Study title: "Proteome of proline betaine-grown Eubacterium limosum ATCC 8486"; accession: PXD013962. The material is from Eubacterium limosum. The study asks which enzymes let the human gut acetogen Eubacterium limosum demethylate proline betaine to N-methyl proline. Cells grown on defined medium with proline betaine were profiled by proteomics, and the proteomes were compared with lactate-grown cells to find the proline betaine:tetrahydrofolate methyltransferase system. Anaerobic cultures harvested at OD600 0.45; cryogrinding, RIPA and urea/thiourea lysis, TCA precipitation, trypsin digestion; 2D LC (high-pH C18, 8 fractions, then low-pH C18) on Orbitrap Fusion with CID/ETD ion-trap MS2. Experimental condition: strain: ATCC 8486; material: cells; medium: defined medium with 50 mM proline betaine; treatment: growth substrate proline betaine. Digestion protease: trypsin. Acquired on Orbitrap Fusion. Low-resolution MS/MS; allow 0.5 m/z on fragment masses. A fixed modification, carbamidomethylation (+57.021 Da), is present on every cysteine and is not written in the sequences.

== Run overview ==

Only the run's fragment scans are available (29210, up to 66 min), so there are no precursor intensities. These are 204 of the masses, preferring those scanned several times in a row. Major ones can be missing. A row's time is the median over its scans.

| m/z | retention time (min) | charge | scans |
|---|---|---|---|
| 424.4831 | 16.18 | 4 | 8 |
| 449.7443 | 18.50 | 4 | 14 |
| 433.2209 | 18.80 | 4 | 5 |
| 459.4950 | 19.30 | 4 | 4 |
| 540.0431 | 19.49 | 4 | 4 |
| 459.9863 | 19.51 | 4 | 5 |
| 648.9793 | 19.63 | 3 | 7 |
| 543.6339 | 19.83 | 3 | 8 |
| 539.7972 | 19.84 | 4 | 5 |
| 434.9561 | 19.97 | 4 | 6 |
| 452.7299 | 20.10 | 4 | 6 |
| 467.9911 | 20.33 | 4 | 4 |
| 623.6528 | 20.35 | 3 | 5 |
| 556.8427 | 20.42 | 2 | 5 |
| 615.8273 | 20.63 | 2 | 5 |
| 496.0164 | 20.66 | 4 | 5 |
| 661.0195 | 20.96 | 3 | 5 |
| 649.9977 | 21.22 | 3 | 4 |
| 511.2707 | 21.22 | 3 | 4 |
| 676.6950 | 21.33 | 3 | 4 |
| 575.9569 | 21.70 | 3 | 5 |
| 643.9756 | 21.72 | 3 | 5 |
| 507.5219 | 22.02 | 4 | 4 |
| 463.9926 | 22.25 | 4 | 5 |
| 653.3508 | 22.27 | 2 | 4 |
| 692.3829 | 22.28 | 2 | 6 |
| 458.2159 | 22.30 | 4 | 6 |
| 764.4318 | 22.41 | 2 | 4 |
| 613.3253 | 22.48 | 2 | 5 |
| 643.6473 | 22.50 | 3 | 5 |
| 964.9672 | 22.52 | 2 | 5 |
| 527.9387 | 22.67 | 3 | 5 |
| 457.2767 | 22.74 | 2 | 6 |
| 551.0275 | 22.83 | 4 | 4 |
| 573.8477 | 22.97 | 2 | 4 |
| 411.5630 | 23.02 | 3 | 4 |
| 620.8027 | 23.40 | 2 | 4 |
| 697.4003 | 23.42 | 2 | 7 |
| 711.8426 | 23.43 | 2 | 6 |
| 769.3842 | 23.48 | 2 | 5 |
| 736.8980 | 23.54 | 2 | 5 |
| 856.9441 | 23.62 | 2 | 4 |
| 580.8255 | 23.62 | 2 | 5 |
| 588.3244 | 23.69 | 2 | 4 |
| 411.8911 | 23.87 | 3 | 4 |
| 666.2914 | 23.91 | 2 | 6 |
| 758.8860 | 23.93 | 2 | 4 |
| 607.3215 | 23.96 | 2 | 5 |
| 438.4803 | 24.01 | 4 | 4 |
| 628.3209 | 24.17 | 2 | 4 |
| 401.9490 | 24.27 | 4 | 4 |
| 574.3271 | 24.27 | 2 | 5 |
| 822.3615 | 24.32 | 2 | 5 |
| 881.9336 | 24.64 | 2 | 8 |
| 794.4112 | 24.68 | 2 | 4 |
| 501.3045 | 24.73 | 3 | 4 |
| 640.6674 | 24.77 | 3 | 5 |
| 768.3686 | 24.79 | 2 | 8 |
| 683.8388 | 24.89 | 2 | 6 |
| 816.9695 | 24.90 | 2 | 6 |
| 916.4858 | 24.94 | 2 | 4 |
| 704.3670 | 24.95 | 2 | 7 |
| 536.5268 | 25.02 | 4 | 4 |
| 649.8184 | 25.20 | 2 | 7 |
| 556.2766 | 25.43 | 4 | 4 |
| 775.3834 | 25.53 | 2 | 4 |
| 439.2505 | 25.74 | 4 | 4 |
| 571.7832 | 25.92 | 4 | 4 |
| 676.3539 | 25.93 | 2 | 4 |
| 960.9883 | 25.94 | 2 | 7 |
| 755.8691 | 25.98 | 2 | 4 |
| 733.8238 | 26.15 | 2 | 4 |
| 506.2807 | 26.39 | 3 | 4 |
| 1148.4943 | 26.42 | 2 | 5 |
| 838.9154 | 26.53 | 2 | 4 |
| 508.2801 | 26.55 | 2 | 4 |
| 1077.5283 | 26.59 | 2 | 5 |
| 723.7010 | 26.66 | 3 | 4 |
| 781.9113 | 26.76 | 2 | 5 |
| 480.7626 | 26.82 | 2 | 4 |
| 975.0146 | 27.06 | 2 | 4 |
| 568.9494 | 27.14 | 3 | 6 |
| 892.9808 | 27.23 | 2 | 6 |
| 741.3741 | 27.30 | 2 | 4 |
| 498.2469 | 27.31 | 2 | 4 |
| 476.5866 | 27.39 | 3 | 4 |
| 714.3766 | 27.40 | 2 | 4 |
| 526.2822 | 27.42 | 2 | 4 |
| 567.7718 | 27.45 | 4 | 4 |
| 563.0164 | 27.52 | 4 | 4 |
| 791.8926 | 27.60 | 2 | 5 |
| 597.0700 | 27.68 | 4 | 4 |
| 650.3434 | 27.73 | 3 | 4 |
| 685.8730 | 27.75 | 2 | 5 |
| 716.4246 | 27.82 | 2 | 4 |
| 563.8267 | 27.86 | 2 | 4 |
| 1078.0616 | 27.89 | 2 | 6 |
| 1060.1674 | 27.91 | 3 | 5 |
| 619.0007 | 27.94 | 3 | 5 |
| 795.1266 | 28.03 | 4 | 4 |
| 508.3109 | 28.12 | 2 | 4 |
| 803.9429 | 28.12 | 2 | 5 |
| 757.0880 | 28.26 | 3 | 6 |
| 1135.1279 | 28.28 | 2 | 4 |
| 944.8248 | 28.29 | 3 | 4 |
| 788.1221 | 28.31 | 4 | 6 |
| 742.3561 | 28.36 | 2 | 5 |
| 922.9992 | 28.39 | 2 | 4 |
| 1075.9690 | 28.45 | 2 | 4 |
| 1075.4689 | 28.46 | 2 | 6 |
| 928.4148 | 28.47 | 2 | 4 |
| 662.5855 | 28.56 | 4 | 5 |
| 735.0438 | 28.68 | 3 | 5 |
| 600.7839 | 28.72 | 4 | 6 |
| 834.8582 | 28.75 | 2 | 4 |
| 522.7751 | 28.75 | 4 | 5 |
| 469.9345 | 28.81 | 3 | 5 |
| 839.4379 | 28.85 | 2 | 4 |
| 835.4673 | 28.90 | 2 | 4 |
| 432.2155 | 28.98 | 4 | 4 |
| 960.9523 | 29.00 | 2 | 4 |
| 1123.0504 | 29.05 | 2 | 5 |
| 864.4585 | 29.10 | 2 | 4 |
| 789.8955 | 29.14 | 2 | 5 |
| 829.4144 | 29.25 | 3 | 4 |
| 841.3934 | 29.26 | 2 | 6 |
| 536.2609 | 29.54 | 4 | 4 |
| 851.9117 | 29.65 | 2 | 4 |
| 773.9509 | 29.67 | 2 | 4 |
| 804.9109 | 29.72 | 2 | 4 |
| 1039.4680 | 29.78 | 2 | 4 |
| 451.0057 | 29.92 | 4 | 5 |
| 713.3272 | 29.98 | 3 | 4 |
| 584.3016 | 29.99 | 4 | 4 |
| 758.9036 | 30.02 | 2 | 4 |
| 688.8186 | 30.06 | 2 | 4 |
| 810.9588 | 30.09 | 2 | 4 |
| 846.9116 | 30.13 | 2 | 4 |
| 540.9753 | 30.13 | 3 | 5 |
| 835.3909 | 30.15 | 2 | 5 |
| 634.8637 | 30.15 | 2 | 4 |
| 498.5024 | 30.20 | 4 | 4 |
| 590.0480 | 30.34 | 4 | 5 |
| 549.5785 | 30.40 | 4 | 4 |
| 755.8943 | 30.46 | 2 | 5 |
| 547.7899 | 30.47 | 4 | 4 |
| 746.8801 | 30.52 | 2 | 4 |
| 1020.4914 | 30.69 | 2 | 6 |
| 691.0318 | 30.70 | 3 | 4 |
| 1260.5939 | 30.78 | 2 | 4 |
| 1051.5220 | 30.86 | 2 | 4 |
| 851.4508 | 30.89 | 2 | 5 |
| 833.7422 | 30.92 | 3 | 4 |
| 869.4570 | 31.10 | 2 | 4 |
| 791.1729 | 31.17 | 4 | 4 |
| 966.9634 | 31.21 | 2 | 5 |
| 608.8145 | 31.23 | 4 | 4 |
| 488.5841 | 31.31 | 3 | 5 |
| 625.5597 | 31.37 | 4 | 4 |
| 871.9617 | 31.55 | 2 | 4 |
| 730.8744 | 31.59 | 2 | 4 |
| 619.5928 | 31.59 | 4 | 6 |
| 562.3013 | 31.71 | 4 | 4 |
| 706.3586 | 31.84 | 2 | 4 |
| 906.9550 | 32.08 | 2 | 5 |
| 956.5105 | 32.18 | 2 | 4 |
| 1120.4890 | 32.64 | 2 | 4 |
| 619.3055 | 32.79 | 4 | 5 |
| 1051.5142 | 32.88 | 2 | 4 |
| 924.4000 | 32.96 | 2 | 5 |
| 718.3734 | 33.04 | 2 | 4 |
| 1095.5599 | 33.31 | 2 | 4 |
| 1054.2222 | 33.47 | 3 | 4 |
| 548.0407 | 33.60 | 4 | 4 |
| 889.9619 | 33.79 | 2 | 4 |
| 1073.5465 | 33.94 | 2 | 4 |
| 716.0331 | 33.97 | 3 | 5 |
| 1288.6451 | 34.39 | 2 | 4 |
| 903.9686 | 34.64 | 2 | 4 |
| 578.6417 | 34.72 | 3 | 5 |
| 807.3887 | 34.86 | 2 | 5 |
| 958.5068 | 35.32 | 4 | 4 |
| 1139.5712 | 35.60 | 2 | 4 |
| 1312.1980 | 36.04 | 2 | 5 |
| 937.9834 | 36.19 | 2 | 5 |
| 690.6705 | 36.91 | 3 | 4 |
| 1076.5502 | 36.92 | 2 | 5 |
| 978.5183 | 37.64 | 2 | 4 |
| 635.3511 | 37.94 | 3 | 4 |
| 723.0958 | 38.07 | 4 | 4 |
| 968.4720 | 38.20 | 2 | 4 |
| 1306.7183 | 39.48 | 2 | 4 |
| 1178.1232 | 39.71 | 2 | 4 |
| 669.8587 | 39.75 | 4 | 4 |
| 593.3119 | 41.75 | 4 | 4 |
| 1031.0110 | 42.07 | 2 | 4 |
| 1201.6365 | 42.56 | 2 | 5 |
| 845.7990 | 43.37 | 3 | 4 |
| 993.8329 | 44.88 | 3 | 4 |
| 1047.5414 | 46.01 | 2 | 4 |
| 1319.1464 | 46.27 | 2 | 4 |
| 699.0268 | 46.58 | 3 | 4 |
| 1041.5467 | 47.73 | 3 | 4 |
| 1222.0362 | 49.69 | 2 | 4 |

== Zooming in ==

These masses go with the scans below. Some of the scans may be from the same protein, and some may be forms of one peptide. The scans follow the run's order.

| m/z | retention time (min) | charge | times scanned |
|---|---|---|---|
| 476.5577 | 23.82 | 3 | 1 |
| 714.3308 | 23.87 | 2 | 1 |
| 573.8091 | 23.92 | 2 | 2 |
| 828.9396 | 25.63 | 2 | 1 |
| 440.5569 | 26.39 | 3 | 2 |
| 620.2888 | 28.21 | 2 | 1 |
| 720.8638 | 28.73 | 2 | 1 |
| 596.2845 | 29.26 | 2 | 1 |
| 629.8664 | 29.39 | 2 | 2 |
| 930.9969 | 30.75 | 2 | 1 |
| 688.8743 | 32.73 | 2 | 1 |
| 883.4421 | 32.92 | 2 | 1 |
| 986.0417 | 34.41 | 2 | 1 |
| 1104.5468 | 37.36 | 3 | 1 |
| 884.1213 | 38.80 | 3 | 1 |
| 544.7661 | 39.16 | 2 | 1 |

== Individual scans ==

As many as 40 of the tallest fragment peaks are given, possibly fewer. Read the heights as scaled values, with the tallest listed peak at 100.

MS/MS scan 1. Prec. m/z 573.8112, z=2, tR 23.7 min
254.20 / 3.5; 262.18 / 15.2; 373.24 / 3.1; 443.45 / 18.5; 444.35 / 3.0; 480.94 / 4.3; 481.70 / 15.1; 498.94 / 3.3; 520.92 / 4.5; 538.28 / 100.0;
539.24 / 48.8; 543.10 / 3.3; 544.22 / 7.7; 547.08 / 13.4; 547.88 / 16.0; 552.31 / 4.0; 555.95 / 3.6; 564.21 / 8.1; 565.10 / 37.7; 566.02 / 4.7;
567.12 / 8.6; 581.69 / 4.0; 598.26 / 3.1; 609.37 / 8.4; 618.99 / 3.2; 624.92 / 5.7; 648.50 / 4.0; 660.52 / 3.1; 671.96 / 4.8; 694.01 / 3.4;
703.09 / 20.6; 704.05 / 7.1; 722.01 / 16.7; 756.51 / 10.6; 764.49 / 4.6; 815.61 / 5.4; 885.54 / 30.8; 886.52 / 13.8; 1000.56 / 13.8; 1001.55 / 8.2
Matches:
- RPELIFEDK (0.99)
From: ArsC family transcriptional regulator (B2M23_02410, A0AAC9W223)
What each peak is: 538.28 y4; 565.10 precursor-H2O^2; 885.54 b7; 443.45 b7^2; 262.18 y2; 1000.56 b8; 886.52 b7 M+1; 756.51 b6; 609.37 b5; 1001.55 b8 M+1; 764.49 y6; 254.20 b2; 373.24 y3-H2O

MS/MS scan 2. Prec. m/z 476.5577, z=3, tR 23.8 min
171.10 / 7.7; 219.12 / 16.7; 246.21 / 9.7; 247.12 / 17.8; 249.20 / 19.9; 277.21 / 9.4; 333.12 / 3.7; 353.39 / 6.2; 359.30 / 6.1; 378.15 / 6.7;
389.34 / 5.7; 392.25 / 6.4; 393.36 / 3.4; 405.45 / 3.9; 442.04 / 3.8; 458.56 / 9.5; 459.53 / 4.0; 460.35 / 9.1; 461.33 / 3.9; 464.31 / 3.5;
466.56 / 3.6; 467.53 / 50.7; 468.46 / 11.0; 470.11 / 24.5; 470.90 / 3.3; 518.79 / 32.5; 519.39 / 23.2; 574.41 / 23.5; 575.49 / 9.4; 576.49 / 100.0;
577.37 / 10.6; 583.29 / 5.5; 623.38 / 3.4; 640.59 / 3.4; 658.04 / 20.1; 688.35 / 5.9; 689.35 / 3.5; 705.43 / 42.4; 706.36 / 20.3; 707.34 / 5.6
Matches:
- LYDPSFTHEYR (0.99)
From: Precorrin-4 C(11)-methyltransferase (cobM, A0AAC9QUW2)
What each peak is: 576.49 y9^2; 467.53 y3; 705.43 y5; 518.79 y8^2; 470.11 y7^2; 706.36 y5 M+1; 658.04 y10^2; 249.20 a2; 468.46 y3 M+1; 277.21 b2; 392.25 b3; 688.35 y5-NH3

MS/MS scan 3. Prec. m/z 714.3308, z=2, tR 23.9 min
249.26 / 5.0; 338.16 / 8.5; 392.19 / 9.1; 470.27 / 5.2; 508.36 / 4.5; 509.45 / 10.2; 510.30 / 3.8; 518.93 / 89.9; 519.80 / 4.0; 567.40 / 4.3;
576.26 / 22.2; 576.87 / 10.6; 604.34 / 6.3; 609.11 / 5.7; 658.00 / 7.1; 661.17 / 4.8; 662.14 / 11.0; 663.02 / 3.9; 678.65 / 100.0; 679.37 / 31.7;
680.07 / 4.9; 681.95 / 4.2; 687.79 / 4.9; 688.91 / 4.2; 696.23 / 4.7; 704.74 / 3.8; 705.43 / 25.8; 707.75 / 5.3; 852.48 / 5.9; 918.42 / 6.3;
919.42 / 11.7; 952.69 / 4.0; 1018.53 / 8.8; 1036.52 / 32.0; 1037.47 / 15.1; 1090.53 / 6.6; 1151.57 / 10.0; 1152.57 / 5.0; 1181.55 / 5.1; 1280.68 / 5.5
The same neutral mass as scan 2, at another charge and at about the same time. Recurring here: that scan's b3, y7^2, y8^2 and y10^2.
Matches:
- LYDPSFTHEYR (0.99)
From: Precorrin-4 C(11)-methyltransferase (cobM, A0AAC9QUW2)
What each peak is: 518.93 y8^2; 1036.52 y8; 576.26 b5; 1037.47 y8 M+1; 1151.57 y9; 392.19 b3; 1018.53 y8-H2O; 338.16 y2; 658.00 y10^2; 1090.53 b9; 604.34 y4; 852.48 y6; 470.27 y7^2; 249.26 a2; 1152.57 y9 M+1; 567.40 y9-H2O^2

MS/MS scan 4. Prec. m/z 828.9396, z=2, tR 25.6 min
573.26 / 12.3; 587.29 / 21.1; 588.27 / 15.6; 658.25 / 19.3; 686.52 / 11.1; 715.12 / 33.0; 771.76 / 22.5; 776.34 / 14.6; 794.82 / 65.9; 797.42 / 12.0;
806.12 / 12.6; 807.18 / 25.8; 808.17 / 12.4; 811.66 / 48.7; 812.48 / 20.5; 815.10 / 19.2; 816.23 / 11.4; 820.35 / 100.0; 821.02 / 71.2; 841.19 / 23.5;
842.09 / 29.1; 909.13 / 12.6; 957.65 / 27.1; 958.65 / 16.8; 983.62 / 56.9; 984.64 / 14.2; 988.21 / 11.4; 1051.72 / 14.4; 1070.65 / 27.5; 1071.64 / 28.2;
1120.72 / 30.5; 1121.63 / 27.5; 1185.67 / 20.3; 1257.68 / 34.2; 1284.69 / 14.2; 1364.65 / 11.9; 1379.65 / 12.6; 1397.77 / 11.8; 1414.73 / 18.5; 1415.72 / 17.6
Matches:
- DIVEENPTKEELLK (0.99)
From: ArsC family transcriptional regulator (B2M23_02410, A0AAC9W223)
What each peak is: 820.35 precursor-H2O^2; 715.12 y12^2; 1071.64 y9; 957.65 y8; 771.76 y13^2; 958.65 y8 M+1; 1284.69 b11; 1379.65 b12-H2O; 797.42 b7; 1397.77 b12

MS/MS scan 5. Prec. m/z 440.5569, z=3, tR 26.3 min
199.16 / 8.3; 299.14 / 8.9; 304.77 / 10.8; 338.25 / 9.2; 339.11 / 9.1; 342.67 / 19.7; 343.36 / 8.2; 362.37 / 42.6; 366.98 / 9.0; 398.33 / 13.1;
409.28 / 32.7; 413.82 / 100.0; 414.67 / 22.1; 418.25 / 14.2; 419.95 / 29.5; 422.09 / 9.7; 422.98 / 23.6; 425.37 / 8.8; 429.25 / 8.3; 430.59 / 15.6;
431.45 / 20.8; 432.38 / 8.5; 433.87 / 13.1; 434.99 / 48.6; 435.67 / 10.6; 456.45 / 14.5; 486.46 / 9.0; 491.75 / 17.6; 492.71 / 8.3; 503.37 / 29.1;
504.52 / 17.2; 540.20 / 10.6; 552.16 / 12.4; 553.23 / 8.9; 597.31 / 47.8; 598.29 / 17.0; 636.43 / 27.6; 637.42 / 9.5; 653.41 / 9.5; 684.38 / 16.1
Matches:
- KFFNVSGMAYR (0.99)
From: ArsC family transcriptional regulator (B2M23_02410, A0AAC9W223)
What each peak is: 597.31 y5; 362.37 b6^2; 409.28 y3; 636.43 b5; 342.67 y6^2; 491.75 b9^2; 598.29 y5 M+1; 684.38 y6; 456.45 b8^2; 540.20 y4; 637.42 b5 M+1; 338.25 y2; 299.14 y5^2

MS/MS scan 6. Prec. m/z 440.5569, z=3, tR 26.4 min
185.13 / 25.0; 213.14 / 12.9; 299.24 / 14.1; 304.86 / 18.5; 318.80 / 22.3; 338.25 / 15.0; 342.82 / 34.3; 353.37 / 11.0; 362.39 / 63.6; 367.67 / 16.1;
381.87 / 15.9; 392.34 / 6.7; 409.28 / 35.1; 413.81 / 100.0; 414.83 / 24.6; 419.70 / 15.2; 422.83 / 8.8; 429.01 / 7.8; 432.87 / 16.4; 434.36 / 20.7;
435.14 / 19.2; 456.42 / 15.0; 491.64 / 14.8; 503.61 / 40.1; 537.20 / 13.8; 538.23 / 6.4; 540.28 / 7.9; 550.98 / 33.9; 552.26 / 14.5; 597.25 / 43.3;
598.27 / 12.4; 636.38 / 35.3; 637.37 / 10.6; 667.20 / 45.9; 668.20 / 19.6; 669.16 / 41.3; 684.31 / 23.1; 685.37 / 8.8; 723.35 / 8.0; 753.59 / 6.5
Same precursor as scan 5 and at about the same time. Recurring here: scan 5's b9^2, y2, y3, y4, y5, y5^2, y6 and y6^2.
Matches:
- KFFNVSGMAYR (0.99)
From: ArsC family transcriptional regulator (B2M23_02410, A0AAC9W223)
What each peak is: 362.39 b6^2; 597.25 y5; 636.38 b5; 409.28 y3; 342.82 y6^2; 684.31 y6; 318.80 b5^2; 381.87 b7-H2O^2; 456.42 b8^2; 338.25 y2; 491.64 b9^2; 299.24 y5^2; 537.20 b4; 598.27 y5 M+1; 353.37 b6-H2O^2; 637.37 b5 M+1; 685.37 y6 M+1; 723.35 b6; 540.28 y4; 538.23 b4 M+1

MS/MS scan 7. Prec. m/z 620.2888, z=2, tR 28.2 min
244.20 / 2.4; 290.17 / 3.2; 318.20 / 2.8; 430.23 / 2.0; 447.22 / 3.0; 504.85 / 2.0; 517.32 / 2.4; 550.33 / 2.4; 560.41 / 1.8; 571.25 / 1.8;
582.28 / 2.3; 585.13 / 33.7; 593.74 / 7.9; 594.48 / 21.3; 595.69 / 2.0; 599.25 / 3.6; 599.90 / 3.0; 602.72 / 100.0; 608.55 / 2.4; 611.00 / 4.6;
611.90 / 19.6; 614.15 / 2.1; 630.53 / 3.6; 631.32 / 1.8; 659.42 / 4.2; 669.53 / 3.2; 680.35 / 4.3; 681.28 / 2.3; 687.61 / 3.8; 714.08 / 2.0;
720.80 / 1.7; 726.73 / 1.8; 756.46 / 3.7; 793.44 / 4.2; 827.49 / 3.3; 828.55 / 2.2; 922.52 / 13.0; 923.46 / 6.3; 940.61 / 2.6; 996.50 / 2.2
Matches:
- WMELYSGEPK (0.99)
From: ArsC family transcriptional regulator (B2M23_02410, A0AAC9W223)
What each peak is: 922.52 y8; 923.46 y8 M+1; 680.35 y6; 793.44 y7; 290.17 a2; 447.22 b3; 318.20 b2; 517.32 y5; 244.20 y2; 681.28 y6 M+1; 996.50 b8

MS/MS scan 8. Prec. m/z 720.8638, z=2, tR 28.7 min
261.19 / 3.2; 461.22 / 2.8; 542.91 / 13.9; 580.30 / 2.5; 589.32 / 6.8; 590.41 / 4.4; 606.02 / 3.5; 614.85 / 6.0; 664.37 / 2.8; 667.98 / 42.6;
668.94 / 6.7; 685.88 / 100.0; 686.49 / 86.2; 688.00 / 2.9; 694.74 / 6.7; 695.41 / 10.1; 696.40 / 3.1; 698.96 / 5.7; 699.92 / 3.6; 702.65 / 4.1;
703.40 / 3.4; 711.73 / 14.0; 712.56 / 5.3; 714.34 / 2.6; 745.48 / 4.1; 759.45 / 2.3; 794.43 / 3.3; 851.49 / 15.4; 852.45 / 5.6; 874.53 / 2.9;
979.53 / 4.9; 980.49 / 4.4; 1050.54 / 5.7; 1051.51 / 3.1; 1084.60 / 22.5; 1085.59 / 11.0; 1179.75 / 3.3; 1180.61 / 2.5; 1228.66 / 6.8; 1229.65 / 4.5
Matches:
- FLEAQGVDYELR selected as M+1 (0.90)
From: ArsC family transcriptional regulator (B2M23_02410, A0AAC9W223)
What each peak is: 851.49 y7; 711.73 precursor-H2O^2; 695.41 y5; 589.32 b5; 1050.54 y9; 852.45 y7 M+1; 979.53 y8; 745.48 b7; 1179.75 y10; 794.43 y6; 261.19 b2; 1051.51 y9 M+1; 696.40 y5 M+1; 461.22 b4; 1180.61 y10 M+1; 580.30 y4

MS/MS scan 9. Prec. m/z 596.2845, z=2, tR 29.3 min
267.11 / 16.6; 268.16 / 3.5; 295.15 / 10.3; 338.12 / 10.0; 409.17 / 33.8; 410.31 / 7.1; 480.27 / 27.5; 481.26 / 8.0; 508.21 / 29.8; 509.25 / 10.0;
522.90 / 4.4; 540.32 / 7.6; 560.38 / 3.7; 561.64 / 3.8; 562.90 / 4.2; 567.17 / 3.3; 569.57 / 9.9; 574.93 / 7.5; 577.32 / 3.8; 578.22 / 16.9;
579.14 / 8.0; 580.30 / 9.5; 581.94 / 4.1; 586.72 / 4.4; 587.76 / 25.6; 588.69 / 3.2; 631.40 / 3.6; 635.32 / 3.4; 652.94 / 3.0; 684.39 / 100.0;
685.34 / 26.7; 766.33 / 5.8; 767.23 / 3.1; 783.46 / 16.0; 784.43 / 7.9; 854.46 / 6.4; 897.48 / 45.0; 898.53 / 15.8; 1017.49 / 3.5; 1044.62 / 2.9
Relative to scan 5, the neutral mass is about 128.09 Da lighter. The peaks in common include scan 5's y2, y4 and y6. Moved by the same mass: scan 5's b5 to 508.21 (b4 here).
Matches:
- FFNVSGMAYR (0.99)
From: ArsC family transcriptional regulator (B2M23_02410, A0AAC9W223)
What each peak is: 684.39 y6; 897.48 y8; 409.17 b3 or y3; 508.21 b4; 480.27 a4; 685.34 y6 M+1; 578.22 b5-NH3; 267.11 a2; 783.46 y7; 898.53 y8 M+1; 295.15 b2; 338.12 y2; 509.25 b4 M+1; 580.30 y5-NH3; 579.14 b5-NH3 M+1; 784.43 y7 M+1; 540.32 y4; 854.46 b8; 522.90 y9^2; 577.32 b5-H2O; 1017.49 b9; 635.32 b6-NH3; 1044.62 y9

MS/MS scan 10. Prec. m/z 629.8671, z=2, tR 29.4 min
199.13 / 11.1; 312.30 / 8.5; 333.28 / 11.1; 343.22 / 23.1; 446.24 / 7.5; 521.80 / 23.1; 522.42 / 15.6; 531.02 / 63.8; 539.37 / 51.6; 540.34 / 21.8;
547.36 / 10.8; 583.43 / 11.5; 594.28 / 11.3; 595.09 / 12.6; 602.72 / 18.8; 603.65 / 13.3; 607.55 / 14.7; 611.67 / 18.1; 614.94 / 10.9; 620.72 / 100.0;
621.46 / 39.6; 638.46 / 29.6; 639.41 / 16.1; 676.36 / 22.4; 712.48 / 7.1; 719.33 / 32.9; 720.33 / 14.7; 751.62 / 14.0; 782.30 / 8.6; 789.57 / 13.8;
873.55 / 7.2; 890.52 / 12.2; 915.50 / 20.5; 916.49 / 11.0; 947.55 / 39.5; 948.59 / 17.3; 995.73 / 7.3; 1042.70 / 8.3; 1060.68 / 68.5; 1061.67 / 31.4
Matches:
- VVLGTLETIADK (0.99)
From: Precorrin-4 C(11)-methyltransferase (cobM, A0AAC9QUW2)
What each peak is: 620.72 precursor-H2O^2; 1060.68 y10; 531.02 y10^2; 947.55 y9; 1061.67 y10 M+1; 676.36 y6; 948.59 y9 M+1; 789.57 y7; 890.52 y8; 583.43 b6; 199.13 b2; 333.28 y3; 547.36 y5; 312.30 b3; 1042.70 y10-H2O; 446.24 y4; 873.55 y8-NH3; 712.48 b7

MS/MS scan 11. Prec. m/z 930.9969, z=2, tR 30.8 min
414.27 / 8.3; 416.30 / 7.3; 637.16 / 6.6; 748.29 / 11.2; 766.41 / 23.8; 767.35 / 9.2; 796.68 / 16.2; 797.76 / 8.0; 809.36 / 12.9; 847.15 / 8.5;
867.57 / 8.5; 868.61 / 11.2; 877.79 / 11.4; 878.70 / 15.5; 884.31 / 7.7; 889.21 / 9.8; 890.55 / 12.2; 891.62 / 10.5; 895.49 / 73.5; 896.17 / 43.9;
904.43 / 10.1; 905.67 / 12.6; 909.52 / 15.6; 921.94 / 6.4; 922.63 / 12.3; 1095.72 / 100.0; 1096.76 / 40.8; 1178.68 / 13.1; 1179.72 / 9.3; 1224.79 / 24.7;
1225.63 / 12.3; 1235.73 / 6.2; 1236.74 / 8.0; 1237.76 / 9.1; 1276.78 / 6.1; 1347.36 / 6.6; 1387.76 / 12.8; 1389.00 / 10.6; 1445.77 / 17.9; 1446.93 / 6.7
Matches:
- LMTQYEPTTPIAVIQR (0.90)
From: Precorrin-4 C(11)-methyltransferase (cobM, A0AAC9QUW2)
What each peak is: 1095.72 y10; 1096.76 y10 M+1; 1224.79 y11; 766.41 b6; 1445.77 b13; 796.68 y7; 1387.76 y12; 1225.63 y11 M+1; 748.29 b6-H2O; 767.35 b6 M+1; 797.76 y7 M+1; 416.30 y3; 1446.93 b13 M+1; 921.94 precursor-H2O^2

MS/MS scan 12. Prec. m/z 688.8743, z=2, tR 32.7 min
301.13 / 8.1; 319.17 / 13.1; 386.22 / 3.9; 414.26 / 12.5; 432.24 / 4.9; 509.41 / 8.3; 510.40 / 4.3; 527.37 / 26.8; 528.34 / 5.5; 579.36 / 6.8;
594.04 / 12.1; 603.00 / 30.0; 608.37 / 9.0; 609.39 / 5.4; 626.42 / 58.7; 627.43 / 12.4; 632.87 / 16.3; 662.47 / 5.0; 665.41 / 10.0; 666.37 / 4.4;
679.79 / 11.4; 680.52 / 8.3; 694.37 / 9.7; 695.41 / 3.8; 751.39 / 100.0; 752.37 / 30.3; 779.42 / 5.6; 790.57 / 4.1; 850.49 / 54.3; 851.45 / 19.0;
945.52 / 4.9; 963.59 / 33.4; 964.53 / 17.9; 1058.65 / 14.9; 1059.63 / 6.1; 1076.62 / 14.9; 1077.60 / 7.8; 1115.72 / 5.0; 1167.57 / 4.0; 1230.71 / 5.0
Matches:
- TAQILVGDFLGDK (0.99)
From: Precorrin-4 C(11)-methyltransferase (cobM, A0AAC9QUW2)
What each peak is: 751.39 y7; 626.42 b6; 850.49 y8; 963.59 y9; 752.37 y7 M+1; 603.00 y11^2; 527.37 b5; 851.45 y8 M+1; 964.53 y9 M+1; 1076.62 y10; 1058.65 b10; 319.17 y3; 414.26 b4; 627.43 b6 M+1; 594.04 y11-H2O^2; 679.79 precursor-H2O^2; 665.41 b7-H2O; 694.37 y6; 608.37 b6-H2O; 509.41 b5-H2O; 301.13 b3; 1077.60 y10 M+1; 579.36 y5; 528.34 b5 M+1; 1115.72 b11; 1230.71 b12; 432.24 y4; 386.22 a4; 695.41 y6 M+1

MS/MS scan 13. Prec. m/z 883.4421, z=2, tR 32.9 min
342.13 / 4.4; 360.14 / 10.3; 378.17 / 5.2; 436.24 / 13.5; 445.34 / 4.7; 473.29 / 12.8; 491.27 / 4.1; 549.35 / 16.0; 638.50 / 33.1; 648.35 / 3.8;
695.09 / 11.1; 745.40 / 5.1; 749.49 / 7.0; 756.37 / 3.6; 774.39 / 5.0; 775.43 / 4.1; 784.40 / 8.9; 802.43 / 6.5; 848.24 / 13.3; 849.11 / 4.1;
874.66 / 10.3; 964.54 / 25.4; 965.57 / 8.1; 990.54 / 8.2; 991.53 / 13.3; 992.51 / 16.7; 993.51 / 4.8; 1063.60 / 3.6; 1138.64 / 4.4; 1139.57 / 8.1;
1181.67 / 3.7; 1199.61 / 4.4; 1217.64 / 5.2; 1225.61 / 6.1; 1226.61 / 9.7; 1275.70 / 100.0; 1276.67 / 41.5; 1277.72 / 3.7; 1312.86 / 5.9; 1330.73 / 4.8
Matches:
- EFTLPDVSQTVICTR (0.99)
From: Precorrin-4 C(11)-methyltransferase (cobM, A0AAC9QUW2)
What each peak is: 1275.70 y11; 1276.67 y11 M+1; 638.50 y11^2; 964.54 y8; 549.35 y4; 436.24 y3; 473.29 b4-H2O; 695.09 y12^2; 360.14 b3-H2O; 874.66 precursor-H2O^2; 784.40 b7-H2O; 965.57 y8 M+1; 749.49 y6; 802.43 b7; 1312.86 b12-H2O; 1217.64 b11; 378.17 b3; 745.40 y13^2; 774.39 a7; 1330.73 b12; 1199.61 b11-H2O; 491.27 b4; 648.35 y5; 1063.60 y9

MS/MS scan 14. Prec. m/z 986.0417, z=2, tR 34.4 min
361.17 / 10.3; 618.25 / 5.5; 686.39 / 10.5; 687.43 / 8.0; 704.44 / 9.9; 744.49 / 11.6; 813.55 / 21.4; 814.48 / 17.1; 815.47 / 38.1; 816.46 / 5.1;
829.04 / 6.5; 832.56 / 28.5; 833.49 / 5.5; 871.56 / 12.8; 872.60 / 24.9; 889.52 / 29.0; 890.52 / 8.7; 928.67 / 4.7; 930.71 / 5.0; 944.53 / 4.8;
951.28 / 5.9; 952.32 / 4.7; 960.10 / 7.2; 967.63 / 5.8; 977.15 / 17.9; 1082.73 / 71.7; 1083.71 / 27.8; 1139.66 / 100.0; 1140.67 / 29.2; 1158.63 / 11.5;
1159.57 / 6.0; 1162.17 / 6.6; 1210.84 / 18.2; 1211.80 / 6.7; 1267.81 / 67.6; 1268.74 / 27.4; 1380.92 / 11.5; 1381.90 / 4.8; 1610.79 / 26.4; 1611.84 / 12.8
Matches:
- NTVYLIGAGPGDPELITLK (0.99)
From: Precorrin-4 C(11)-methyltransferase (cobM, A0AAC9QUW2)
What each peak is: 1139.66 y11; 1082.73 y10; 1267.81 y13; 815.47 b8-NH3; 889.52 b9; 832.56 b8; 1083.71 y10 M+1; 1268.74 y13 M+1; 1610.79 b16; 872.60 b9-NH3; 813.55 y7; 1210.84 y12; 977.15 precursor-H2O^2; 871.56 b9-H2O; 1611.84 b16 M+1; 744.49 b7-NH3; 1380.92 y14; 1158.63 b12; 686.39 b6-H2O; 361.17 y3; 704.44 b6; 890.52 b9 M+1; 1211.80 y12 M+1; 829.04 y16^2; 1159.57 b12 M+1; 967.63 y9-H2O; 833.49 b8 M+1; 816.46 b8-NH3 M+1; 1381.90 y14 M+1; 928.67 y8

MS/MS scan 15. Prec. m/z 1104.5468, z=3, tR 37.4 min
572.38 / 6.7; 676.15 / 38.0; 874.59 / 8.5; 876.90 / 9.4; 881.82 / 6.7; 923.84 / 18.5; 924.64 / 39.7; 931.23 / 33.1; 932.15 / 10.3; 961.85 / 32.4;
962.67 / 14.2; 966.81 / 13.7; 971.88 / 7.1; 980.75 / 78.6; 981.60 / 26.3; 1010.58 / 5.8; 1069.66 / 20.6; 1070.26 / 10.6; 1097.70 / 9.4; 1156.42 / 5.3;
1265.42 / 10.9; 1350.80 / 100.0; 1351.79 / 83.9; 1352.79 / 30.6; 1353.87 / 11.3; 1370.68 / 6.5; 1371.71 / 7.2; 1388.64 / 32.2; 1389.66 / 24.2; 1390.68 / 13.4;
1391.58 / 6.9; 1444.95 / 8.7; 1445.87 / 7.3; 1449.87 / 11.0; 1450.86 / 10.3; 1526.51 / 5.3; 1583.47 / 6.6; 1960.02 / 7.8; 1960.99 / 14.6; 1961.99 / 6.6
Matches:
- EQMDRLEEEDIPFEVVPGVSSFTASASVLK selected as M+2 (0.90)
From: Precorrin-4 C(11)-methyltransferase (cobM, A0AAC9QUW2)
What each peak is: 1350.80 y14; 1351.79 y14 M+1; 980.75 b16^2; 676.15 y14^2; 931.23 b15^2; 961.85 y19^2; 1388.64 b11; 1389.66 b11 M+1; 1449.87 y15; 1450.86 y15 M+1; 1097.70 y11; 1960.02 b16; 1371.71 b11-NH3; 1370.68 b11-H2O; 1010.58 y10

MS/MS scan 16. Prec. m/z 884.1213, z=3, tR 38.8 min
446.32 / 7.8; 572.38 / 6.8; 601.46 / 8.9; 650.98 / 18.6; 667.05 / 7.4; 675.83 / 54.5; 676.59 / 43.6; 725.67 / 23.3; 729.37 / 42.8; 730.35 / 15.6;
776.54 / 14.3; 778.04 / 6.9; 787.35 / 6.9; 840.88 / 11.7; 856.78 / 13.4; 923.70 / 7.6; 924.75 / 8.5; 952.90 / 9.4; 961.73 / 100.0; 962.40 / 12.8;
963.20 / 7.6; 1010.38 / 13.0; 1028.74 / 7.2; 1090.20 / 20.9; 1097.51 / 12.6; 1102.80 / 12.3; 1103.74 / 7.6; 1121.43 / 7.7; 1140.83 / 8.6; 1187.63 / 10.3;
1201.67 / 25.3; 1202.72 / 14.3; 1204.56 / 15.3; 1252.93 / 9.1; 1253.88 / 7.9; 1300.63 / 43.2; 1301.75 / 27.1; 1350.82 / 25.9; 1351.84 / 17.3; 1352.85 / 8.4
Matches:
- LEEEDIPFEVVPGVSSFTASASVLK (0.99)
From: Precorrin-4 C(11)-methyltransferase (cobM, A0AAC9QUW2)
What each peak is: 961.73 y19^2; 675.83 y14^2; 1300.63 b11; 729.37 b6; 1301.75 b11 M+1; 1350.82 y14; 1201.67 b10; 725.67 y15^2; 650.98 b11^2; 1351.84 y14 M+1; 730.35 b6 M+1; 1204.56 y23^2; 776.54 y8; 1202.72 b10 M+1; 1097.51 y11; 1102.80 b9 or b21^2; 1252.93 b24^2; 601.46 b10^2; 446.32 y4; 923.70 y9; 667.05 y14-H2O^2

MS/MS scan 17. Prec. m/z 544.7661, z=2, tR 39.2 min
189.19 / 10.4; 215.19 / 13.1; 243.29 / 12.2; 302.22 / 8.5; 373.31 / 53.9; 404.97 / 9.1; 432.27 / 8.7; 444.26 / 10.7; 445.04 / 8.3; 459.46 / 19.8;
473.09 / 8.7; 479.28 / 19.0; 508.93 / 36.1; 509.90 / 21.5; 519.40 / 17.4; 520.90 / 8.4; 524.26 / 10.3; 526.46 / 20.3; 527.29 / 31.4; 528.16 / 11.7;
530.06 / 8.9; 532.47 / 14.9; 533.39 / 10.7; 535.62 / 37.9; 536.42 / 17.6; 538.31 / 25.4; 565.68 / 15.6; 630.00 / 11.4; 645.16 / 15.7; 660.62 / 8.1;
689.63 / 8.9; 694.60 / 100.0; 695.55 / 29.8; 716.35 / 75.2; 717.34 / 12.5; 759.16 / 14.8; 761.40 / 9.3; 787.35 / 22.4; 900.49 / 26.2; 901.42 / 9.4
Matches:
- EEEWAAALGL (0.90)
From: ArsC family transcriptional regulator (B2M23_02410, A0AAC9W223)
What each peak is: 716.35 b6; 373.31 y4; 535.62 precursor-H2O^2; 900.49 b8; 787.35 b7; 645.16 b5; 717.34 b6 M+1; 444.26 y5; 189.19 y2; 901.42 b8 M+1; 302.22 y3

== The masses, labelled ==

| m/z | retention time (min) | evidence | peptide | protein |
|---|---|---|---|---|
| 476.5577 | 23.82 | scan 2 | LYDPSFTHEYR | cobM |
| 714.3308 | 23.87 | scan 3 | LYDPSFTHEYR | cobM |
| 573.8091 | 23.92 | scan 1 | RPELIFEDK | ArsC family transcriptional regulator (A0AAC9W223) |
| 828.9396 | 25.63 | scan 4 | DIVEENPTKEELLK | ArsC family transcriptional regulator (A0AAC9W223) |
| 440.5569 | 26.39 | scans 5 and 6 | KFFNVSGMAYR | ArsC family transcriptional regulator (A0AAC9W223) |
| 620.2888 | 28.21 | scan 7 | WMELYSGEPK | ArsC family transcriptional regulator (A0AAC9W223) |
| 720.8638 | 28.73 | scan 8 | FLEAQGVDYELR selected as M+1 | ArsC family transcriptional regulator (A0AAC9W223) |
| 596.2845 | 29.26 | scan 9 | FFNVSGMAYR | ArsC family transcriptional regulator (A0AAC9W223) |
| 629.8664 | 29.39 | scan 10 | VVLGTLETIADK | cobM |
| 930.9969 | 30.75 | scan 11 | LMTQYEPTTPIAVIQR | cobM |
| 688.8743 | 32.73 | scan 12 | TAQILVGDFLGDK | cobM |
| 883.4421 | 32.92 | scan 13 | EFTLPDVSQTVICTR | cobM |
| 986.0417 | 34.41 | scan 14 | NTVYLIGAGPGDPELITLK | cobM |
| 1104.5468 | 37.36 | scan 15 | EQMDRLEEEDIPFEVVPGVSSFTASASVLK selected as M+2 | cobM |
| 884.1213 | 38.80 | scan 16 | LEEEDIPFEVVPGVSSFTASASVLK | cobM |
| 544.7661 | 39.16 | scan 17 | EEEWAAALGL | ArsC family transcriptional regulator (A0AAC9W223) |

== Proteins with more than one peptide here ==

- Scans 1, 4, 5, 6, 7, 8, 9 and 17: 7 peptides of ArsC family transcriptional regulator (B2M23_02410, A0AAC9W223). These scans cover residues 20-66, 95-103 and 110-119 of its 119 residues.
- Scans 2, 3, 10, 11, 12, 13, 14, 15 and 16: 8 peptides of Precorrin-4 C(11)-methyltransferase (cobM, A0AAC9QUW2). These scans cover residues 3-21, 94-123, 125-139, 178-193, 201-212, 221-233 and 239-249 of its 253 residues.